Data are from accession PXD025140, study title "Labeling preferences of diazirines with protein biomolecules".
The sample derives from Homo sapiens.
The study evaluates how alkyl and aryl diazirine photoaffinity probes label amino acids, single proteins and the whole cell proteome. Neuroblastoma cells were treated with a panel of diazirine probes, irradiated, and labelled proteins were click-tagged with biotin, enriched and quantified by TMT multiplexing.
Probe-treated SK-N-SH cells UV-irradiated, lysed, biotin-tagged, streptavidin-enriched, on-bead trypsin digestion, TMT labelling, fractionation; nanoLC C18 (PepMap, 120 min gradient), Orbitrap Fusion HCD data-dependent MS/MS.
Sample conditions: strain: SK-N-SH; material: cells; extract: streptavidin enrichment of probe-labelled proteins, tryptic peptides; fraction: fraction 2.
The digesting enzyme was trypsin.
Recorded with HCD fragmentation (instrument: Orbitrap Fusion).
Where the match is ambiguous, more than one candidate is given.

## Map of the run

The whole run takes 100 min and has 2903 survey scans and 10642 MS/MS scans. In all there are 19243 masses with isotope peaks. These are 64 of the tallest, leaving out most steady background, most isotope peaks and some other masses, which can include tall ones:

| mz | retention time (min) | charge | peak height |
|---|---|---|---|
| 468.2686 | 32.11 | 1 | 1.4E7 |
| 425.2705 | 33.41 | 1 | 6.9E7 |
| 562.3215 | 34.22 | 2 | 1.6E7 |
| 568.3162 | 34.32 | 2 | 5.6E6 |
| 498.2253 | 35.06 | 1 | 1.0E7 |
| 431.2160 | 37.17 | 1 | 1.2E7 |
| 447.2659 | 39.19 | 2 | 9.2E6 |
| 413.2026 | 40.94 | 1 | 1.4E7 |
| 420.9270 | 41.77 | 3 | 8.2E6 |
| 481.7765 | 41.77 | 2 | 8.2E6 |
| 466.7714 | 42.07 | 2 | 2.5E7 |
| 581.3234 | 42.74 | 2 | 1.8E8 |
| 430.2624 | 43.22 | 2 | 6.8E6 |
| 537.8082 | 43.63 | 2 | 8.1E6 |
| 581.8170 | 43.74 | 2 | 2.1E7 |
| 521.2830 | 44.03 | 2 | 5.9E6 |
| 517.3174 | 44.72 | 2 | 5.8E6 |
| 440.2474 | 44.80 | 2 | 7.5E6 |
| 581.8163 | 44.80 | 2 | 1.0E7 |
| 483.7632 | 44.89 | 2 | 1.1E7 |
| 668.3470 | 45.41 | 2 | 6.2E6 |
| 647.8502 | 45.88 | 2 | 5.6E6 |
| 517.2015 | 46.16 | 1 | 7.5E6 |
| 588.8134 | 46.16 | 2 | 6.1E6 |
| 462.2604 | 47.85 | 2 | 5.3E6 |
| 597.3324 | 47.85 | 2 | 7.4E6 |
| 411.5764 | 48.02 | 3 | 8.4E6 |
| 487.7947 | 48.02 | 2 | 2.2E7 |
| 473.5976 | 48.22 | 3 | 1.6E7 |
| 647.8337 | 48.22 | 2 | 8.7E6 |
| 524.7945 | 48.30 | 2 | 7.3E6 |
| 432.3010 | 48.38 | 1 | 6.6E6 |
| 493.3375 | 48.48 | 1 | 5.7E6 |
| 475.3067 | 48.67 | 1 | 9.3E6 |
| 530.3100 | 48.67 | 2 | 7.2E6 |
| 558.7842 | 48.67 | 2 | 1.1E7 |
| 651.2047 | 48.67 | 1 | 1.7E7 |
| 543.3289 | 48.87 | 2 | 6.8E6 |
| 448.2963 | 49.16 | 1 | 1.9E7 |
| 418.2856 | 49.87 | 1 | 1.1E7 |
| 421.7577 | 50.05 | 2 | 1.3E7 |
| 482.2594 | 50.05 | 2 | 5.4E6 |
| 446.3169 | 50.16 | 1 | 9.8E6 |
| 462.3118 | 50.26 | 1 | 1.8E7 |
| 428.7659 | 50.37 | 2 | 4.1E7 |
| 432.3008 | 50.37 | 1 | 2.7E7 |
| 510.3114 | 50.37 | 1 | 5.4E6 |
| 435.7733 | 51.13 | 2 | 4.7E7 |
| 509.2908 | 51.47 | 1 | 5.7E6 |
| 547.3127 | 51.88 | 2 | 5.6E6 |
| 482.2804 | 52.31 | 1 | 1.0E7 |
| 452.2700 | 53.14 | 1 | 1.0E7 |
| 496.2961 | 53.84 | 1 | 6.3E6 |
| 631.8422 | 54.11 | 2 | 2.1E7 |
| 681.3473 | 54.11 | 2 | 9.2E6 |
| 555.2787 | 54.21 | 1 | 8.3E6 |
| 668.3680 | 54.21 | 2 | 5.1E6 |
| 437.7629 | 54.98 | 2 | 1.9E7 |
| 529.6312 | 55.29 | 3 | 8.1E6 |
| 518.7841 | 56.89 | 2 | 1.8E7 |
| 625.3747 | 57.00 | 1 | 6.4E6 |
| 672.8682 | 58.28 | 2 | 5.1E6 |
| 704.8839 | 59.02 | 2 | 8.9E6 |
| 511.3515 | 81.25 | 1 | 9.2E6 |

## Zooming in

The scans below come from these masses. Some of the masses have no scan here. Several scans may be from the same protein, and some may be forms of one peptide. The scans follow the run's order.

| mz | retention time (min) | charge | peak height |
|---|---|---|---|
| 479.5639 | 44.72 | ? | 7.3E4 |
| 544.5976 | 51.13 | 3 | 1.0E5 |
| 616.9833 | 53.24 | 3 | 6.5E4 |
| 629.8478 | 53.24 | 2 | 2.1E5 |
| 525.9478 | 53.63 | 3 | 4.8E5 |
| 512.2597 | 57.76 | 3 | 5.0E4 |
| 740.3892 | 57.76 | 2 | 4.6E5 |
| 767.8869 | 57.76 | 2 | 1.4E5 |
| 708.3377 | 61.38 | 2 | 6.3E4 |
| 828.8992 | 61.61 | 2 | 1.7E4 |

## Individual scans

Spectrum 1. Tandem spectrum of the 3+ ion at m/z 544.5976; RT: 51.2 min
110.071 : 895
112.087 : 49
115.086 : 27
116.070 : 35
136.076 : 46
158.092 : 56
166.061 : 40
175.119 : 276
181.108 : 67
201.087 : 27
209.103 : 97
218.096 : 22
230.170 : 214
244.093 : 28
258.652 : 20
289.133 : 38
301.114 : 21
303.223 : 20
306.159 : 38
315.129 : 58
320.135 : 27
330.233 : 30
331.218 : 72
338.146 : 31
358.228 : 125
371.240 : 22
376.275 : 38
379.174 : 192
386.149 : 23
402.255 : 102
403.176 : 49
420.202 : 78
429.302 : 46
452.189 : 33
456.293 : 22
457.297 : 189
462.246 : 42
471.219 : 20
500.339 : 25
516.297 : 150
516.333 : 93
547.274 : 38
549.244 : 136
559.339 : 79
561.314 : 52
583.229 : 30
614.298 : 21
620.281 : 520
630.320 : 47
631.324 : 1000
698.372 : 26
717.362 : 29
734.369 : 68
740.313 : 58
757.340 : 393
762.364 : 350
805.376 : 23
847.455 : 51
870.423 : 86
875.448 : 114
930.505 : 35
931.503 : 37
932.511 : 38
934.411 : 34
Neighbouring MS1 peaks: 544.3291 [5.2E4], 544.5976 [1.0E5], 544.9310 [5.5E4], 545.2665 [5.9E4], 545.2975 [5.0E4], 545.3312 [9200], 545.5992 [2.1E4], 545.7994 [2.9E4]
Match: [TMT6plex]-TANDMIHAENMR
Conf.: very high
Source protein: Moesin (MSN, P26038)
Fragment assignments: immonium H at 110.071, immonium R-NH3 at 112.087, y1-NH3 at 158.092, y1 at 175.119, int. HA-CO at 181.108, int. AE at 201.087, int. HA at 209.103, whole tag at 230.170, int. EN at 244.093, y2-NH3 at 289.133, int. AND at 301.114, a1 at 303.223, y2 at 306.159, int. AEN at 315.129, int. HAE-H2O at 320.135, b1 at 331.218, int. HAE at 338.146, y6^2 at 379.174, b2 at 402.255, y3-NH3 at 403.176, y3 at 420.202, int. HAEN at 452.189, b3 at 516.297, y4 at 549.244, b4-NH3 at 614.298, y5 at 620.281, b4 at 631.324, a5 at 734.369, y6-NH3 at 740.313, y6 at 757.340, b5 at 762.364, a6 at 847.455, y7 at 870.423, b6 at 875.448

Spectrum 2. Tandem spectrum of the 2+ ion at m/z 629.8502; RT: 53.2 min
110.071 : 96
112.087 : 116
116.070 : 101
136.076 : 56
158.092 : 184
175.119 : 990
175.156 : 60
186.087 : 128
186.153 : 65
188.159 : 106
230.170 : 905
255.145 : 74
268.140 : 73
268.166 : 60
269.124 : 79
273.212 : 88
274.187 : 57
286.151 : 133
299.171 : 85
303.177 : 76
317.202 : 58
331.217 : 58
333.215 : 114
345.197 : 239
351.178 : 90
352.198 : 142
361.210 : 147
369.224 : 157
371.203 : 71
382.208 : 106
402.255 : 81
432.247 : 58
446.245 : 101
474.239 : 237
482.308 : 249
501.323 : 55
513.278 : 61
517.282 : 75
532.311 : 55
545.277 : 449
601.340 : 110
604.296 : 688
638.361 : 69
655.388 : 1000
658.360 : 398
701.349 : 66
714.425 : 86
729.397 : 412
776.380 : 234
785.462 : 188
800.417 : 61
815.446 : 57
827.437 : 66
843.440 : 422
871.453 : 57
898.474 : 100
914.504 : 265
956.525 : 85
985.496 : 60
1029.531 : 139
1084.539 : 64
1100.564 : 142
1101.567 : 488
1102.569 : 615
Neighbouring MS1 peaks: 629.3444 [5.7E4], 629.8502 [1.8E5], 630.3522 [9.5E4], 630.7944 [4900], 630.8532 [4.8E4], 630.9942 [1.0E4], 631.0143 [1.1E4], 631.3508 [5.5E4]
Match: [TMT6plex]-DEAIANLQR
Conf.: very high
Source protein: E3 ubiquitin-protein ligase CHIP (STUB1, Q9UNE7)
Fragment assignments: immonium R-NH3 at 112.087, y1-NH3 at 158.092, y1 at 175.119, whole tag at 230.170, y2-NH3 at 286.151, int. IAN at 299.171, y2 at 303.177, a1 at 317.202, b1 at 345.197, a2 at 446.245, b2 at 474.239, y4-NH3 at 513.278, a3 at 517.282, b3 at 545.277, y5 at 601.340, b4 at 658.360, y6 at 714.425, b5 at 729.397, y7 at 785.462, a6 at 815.446, b6 at 843.440, y8 at 914.504, b7 at 956.525

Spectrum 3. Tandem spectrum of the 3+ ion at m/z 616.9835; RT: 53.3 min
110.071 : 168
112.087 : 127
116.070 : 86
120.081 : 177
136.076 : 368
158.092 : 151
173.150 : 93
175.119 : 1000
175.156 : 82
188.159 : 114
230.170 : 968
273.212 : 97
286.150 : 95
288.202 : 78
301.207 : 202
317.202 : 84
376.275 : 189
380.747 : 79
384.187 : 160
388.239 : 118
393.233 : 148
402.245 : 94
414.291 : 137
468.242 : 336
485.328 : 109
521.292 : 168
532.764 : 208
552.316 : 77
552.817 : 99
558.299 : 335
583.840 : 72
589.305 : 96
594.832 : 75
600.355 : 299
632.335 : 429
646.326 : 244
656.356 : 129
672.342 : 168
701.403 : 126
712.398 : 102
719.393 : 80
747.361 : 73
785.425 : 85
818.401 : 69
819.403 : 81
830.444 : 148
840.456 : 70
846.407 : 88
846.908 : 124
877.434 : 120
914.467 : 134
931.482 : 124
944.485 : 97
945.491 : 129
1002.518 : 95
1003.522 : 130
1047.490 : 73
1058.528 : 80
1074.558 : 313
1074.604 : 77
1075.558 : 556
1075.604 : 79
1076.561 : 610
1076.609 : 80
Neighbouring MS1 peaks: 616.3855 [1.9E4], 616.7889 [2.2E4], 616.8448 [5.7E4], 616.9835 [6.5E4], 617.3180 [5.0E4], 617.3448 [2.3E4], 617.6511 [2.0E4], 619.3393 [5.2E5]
Match: [TMT6plex]-TGREFDELNPSAQR
Conf.: high
Source protein: Sarcoplasmic/endoplasmic reticulum calcium ATPase 2 (ATP2A2, P16615)
Fragment assignments: immonium R-NH3 at 112.087, immonium F at 120.081, y1-NH3 at 158.092, y1 at 175.119, whole tag at 230.170, y2-NH3 at 286.150, int. PSAQ at 384.187, b2 at 388.239, b6^2 at 468.242, b7^2 at 532.764, y5 at 558.299, b8^2 at 589.305, b9^2 at 646.326, b4-NH3 at 656.356, y6 at 672.342, y7 at 785.425, y8 at 914.467, b7-NH3 at 1047.490

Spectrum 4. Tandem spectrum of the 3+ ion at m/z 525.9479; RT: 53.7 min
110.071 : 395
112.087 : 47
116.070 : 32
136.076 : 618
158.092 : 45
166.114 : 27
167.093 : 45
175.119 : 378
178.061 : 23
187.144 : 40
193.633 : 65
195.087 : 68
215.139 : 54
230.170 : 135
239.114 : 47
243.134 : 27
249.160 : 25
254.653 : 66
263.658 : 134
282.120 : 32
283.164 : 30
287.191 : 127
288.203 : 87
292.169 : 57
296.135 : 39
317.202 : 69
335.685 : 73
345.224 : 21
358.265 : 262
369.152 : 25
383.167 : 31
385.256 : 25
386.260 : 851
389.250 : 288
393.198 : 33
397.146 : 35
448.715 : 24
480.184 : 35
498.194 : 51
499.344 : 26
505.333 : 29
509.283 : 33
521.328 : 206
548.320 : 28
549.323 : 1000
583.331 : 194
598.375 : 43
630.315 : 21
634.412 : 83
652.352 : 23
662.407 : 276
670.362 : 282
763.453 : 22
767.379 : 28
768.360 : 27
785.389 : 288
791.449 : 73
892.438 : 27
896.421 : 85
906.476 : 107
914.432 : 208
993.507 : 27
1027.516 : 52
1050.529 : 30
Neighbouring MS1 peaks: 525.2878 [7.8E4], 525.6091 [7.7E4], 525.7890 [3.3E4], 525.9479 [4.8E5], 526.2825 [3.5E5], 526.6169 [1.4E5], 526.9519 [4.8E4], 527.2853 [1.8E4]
Match: [TMT6plex]-GVYLEDSGHTLR
Conf.: very high
Source protein: Peroxiredoxin-4 (PRDX4, Q13162)
Fragment assignments: immonium H at 110.071, immonium R-NH3 at 112.087, immonium Y at 136.076, y1-NH3 at 158.092, int. GH-CO at 167.093, y1 at 175.119, int. TL-CO at 187.144, int. GH at 195.087, int. TL at 215.139, whole tag at 230.170, int. HT at 239.114, int. LE at 243.134, y4-H2O^2 at 254.653, y4^2 at 263.658, int. SGH at 282.120, y5-H2O^2 at 283.164, b1 at 287.191, y2 at 288.203, y5^2 at 292.169, int. GHT at 296.135, y6^2 at 335.685, a2 at 358.265, int. SGHT at 383.167, b2 at 386.260, y3 at 389.250, y7^2 at 393.198, int. DSGH at 397.146, y8-H2O^2 at 448.715, y4-NH3 at 509.283, a3 at 521.328, b3 at 549.323, y5 at 583.331, a4 at 634.412, y6-H2O at 652.352, b4 at 662.407, y6 at 670.362, a5 at 763.453, y7-H2O at 767.379, y7-NH3 at 768.360, y7 at 785.389, b5 at 791.449, y8-H2O at 896.421, b6 at 906.476, y8 at 914.432, b7 at 993.507, y9 at 1027.516, b8 at 1050.529

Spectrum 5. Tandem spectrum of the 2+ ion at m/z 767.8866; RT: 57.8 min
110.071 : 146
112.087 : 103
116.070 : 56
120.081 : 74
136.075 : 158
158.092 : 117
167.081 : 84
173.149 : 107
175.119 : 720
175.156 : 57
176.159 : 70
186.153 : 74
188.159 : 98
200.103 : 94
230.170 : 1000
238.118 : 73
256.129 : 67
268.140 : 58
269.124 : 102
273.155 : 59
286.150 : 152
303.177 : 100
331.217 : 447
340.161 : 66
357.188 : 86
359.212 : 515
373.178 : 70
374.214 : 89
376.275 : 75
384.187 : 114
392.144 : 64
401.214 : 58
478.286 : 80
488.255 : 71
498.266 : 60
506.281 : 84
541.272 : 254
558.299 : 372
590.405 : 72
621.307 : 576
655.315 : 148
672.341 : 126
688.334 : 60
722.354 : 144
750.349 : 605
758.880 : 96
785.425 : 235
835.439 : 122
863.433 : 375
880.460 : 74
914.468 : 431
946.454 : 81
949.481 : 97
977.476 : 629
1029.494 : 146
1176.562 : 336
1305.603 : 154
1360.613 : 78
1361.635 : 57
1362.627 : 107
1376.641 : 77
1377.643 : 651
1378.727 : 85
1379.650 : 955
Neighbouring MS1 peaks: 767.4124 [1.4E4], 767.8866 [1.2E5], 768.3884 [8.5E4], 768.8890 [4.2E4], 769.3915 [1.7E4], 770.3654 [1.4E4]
Compared with scan 3, the neutral mass is about 314.17 Da lighter. The peaks in common include scan 3's y1, y5, y6, y7 and y8.
Match: [TMT6plex]-EFDELNPSAQR
Conf.: very high
Source protein: Sarcoplasmic/endoplasmic reticulum calcium ATPase 2 (ATP2A2, P16615)
Fragment assignments: immonium R-NH3 at 112.087, immonium F at 120.081, y1-NH3 at 158.092, y1 at 175.119, int. AQ at 200.103, whole tag at 230.170, int. PSA-H2O at 238.118, int. PSA at 256.129, y2-NH3 at 286.150, y2 at 303.177, a1 at 331.217, y3-NH3 at 357.188, b1 at 359.212, y3 at 374.214, int. PSAQ at 384.187, int. FDE at 392.144, a2 at 478.286, b2 at 506.281, y5-NH3 at 541.272, y5 at 558.299, b3 at 621.307, y6-NH3 at 655.315, y6 at 672.341, a4 at 722.354, b4 at 750.349, p-H2O^2 at 758.880, y7 at 785.425, a5 at 835.439, b5 at 863.433, y8 at 914.468, a6 at 949.481, b6 at 977.476, y9 at 1029.494, y10 at 1176.562

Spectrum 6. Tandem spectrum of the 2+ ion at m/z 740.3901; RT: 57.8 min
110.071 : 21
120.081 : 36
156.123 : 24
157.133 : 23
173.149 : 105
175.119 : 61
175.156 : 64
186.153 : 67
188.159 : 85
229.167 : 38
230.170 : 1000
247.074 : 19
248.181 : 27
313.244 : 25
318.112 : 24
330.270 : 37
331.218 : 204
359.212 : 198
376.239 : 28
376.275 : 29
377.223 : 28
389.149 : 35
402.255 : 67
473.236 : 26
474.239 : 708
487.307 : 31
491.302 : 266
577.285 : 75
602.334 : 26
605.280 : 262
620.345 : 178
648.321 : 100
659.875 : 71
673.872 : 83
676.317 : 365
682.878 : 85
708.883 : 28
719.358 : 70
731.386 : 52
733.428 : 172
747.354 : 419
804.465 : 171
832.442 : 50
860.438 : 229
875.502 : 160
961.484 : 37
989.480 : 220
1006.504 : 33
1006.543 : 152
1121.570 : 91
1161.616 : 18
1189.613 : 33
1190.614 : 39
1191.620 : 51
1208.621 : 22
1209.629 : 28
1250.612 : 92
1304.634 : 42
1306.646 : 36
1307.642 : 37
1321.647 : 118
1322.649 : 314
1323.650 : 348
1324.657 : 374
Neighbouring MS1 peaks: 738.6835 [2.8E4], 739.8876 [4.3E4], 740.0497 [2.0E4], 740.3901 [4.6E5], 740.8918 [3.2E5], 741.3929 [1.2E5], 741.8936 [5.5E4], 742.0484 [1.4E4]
Match: [TMT6plex]-EDMAALEK[TMT6plex]D
Conf.: very high
Source protein: Tubulin alpha-1B chain (TUBA1B, P68363) (or a close relative)
Fragment assignments: whole tag at 230.170, int. DM at 247.074, int. DMA at 318.112, a1 at 331.218, b1 at 359.212, int. DMAA at 389.149, b2 at 474.239, int. EK[TMT6plex] at 487.307, y2 at 491.302, a3 at 577.285, y3-H2O at 602.334, b3 at 605.280, y3 at 620.345, a4 at 648.321, b8^2 at 673.872, b4 at 676.317, a5 at 719.358, p-H2O^2 at 731.386, y4 at 733.428, b5 at 747.354, y5 at 804.465, a6 at 832.442, b6 at 860.438, y6 at 875.502, a7 at 961.484, b7 at 989.480, y7 at 1006.543, y8 at 1121.570

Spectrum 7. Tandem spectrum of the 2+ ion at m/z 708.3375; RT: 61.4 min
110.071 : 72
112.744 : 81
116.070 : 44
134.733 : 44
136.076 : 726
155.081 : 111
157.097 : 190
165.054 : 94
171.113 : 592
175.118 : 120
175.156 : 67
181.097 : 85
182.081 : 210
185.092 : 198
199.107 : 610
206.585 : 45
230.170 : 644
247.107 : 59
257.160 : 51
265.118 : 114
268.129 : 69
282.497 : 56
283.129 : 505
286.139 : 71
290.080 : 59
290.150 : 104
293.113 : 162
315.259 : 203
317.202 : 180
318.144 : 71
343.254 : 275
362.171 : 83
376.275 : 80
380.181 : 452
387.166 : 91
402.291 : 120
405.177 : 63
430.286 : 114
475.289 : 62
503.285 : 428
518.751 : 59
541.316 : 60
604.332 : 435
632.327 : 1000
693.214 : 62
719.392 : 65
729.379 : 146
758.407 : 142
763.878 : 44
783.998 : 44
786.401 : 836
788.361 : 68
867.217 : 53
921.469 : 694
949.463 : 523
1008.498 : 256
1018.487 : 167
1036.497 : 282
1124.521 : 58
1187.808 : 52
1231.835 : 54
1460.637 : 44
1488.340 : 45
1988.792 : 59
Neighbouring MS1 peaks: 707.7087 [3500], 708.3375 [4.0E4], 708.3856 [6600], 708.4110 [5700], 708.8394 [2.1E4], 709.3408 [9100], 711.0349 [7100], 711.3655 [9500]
Match: [TMT6plex]-IC[Carbamidomethyl]EPGYSPTY
Conf.: very high
Source protein: Cathepsin B (CTSB, P07858)
Fragment assignments: immonium Y at 136.076, int. PG at 155.081, int. SP-CO at 157.097, int. PT-CO at 171.113, int. PT-H2O at 181.097, y1 at 182.081, int. SP at 185.092, int. PT at 199.107, whole tag at 230.170, y2-H2O at 265.118, int. SPT-H2O at 268.129, y2 at 283.129, int. SPT at 286.139, int. C[Carbamidomethyl]E at 290.080, a1 at 315.259, int. PGY at 318.144, b1 at 343.254, y3-H2O at 362.171, y3 at 380.181, int. PGYS at 405.177, a2 at 475.289, b2 at 503.285, a3 at 604.332, b3 at 632.327, b4 at 729.379, a5 at 758.407, b5 at 786.401, a6 at 921.469, b6 at 949.463, a7 at 1008.498, b7-H2O at 1018.487, b7 at 1036.497

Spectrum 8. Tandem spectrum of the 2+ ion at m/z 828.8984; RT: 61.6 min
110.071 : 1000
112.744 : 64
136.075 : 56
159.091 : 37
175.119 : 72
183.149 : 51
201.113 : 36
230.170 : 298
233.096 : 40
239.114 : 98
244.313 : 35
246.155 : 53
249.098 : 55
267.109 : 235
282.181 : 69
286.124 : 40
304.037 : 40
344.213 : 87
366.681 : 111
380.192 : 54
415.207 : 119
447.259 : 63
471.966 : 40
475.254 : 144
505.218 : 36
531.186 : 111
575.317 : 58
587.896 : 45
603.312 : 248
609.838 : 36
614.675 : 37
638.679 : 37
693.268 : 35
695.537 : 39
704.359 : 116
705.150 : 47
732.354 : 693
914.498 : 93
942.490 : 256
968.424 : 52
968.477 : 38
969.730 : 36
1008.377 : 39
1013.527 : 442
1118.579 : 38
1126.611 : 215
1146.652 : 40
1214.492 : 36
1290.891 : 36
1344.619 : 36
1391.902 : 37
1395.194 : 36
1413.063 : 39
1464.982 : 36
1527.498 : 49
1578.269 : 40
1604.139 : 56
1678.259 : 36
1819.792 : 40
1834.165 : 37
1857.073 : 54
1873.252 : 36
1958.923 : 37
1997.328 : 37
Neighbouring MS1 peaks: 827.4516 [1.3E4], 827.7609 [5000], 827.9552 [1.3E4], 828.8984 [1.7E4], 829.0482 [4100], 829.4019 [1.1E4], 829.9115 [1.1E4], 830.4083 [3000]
Match: [TMT6plex]-NMQEPIALHEMD
Conf.: very high
Source protein: Coronin-1C (CORO1C, Q9ULV4)
Fragment assignments: immonium H at 110.071, whole tag at 230.170, int. HE-CO at 239.114, int. HE-H2O at 249.098, int. HE at 267.109, int. PIA at 282.181, b1 at 344.213, int. LHE at 380.192, a2 at 447.259, b2 at 475.254, y4 at 531.186, a3 at 575.317, b3 at 603.312, a4 at 704.359, b4 at 732.354, a6 at 914.498, b6 at 942.490, b7 at 1013.527, b8 at 1126.611

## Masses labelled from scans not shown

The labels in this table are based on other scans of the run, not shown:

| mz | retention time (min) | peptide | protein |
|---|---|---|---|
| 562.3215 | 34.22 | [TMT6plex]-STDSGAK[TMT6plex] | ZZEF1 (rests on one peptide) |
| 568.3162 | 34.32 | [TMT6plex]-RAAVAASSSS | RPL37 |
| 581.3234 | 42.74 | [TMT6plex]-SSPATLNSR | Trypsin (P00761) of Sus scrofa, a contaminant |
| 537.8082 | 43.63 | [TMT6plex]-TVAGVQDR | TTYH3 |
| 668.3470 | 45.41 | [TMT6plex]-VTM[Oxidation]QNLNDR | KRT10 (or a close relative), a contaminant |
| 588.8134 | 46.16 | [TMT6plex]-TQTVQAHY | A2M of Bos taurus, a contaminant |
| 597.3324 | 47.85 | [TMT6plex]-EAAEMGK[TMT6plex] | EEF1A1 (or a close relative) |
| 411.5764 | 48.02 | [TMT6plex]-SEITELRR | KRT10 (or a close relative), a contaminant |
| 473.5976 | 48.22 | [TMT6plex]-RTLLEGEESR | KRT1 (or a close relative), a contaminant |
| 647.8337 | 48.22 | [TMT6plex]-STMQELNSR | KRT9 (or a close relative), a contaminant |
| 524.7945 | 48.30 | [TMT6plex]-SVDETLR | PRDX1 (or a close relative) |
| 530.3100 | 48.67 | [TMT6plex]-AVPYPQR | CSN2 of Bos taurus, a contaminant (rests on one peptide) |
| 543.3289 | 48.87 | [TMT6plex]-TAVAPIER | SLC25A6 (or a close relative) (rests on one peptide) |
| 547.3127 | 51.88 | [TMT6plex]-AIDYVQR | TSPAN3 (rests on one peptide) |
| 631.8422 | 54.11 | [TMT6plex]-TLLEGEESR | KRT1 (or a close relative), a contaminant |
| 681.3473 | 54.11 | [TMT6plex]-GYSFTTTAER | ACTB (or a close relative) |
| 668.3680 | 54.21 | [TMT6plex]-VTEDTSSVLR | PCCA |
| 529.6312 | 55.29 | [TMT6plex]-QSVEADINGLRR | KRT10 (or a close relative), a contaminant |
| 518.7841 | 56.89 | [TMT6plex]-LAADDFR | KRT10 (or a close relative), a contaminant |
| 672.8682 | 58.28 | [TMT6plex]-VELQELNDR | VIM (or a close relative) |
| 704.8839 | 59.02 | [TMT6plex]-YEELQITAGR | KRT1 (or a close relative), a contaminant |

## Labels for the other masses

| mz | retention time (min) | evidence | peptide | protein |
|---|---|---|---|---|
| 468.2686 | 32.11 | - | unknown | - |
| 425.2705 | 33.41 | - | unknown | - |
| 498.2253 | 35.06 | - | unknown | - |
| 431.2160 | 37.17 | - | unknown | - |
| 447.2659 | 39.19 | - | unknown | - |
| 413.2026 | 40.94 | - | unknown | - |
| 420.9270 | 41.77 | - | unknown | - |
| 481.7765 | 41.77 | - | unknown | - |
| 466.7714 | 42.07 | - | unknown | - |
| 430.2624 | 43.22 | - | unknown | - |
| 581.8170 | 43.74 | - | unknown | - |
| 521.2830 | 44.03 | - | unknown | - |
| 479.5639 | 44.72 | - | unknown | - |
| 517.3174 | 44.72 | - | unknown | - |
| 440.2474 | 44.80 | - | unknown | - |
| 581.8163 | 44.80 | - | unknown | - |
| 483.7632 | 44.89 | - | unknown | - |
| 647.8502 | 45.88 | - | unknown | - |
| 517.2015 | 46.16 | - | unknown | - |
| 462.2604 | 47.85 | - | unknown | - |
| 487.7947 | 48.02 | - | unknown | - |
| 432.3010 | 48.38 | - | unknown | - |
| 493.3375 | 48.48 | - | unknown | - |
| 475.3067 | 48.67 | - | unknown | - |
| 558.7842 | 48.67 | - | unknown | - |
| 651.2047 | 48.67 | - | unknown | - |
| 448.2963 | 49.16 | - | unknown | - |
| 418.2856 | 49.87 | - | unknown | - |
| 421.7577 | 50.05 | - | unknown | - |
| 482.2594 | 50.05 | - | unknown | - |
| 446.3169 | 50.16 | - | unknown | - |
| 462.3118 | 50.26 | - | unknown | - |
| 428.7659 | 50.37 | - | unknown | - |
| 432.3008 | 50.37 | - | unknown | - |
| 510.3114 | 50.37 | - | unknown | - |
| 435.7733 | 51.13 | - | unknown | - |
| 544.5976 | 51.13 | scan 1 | [TMT6plex]-TANDMIHAENMR | MSN |
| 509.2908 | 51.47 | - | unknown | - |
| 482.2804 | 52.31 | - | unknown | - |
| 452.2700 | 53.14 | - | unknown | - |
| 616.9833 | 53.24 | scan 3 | [TMT6plex]-TGREFDELNPSAQR | ATP2A2 |
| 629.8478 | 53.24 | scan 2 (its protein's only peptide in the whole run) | [TMT6plex]-DEAIANLQR | STUB1 (rests on one peptide) |
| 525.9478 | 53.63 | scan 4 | [TMT6plex]-GVYLEDSGHTLR | PRDX4 |
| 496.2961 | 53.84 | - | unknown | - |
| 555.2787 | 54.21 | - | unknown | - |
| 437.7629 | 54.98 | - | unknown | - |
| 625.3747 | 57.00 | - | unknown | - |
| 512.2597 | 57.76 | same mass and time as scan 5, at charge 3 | [TMT6plex]-EFDELNPSAQR | ATP2A2 |
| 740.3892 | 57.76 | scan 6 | [TMT6plex]-EDMAALEK[TMT6plex]D | TUBA1B (or a close relative) |
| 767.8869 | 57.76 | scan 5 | [TMT6plex]-EFDELNPSAQR | ATP2A2 |
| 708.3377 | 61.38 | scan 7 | [TMT6plex]-IC[Carbamidomethyl]EPGYSPTY | CTSB |
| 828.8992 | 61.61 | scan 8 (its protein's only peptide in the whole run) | [TMT6plex]-NMQEPIALHEMD | CORO1C (rests on one peptide) |
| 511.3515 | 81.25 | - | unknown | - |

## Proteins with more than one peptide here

- Scans 3 and 5: 2 peptides of Sarcoplasmic/endoplasmic reticulum calcium ATPase 2 (ATP2A2, P16615). These scans cover residues 653-666 of its 1042 residues.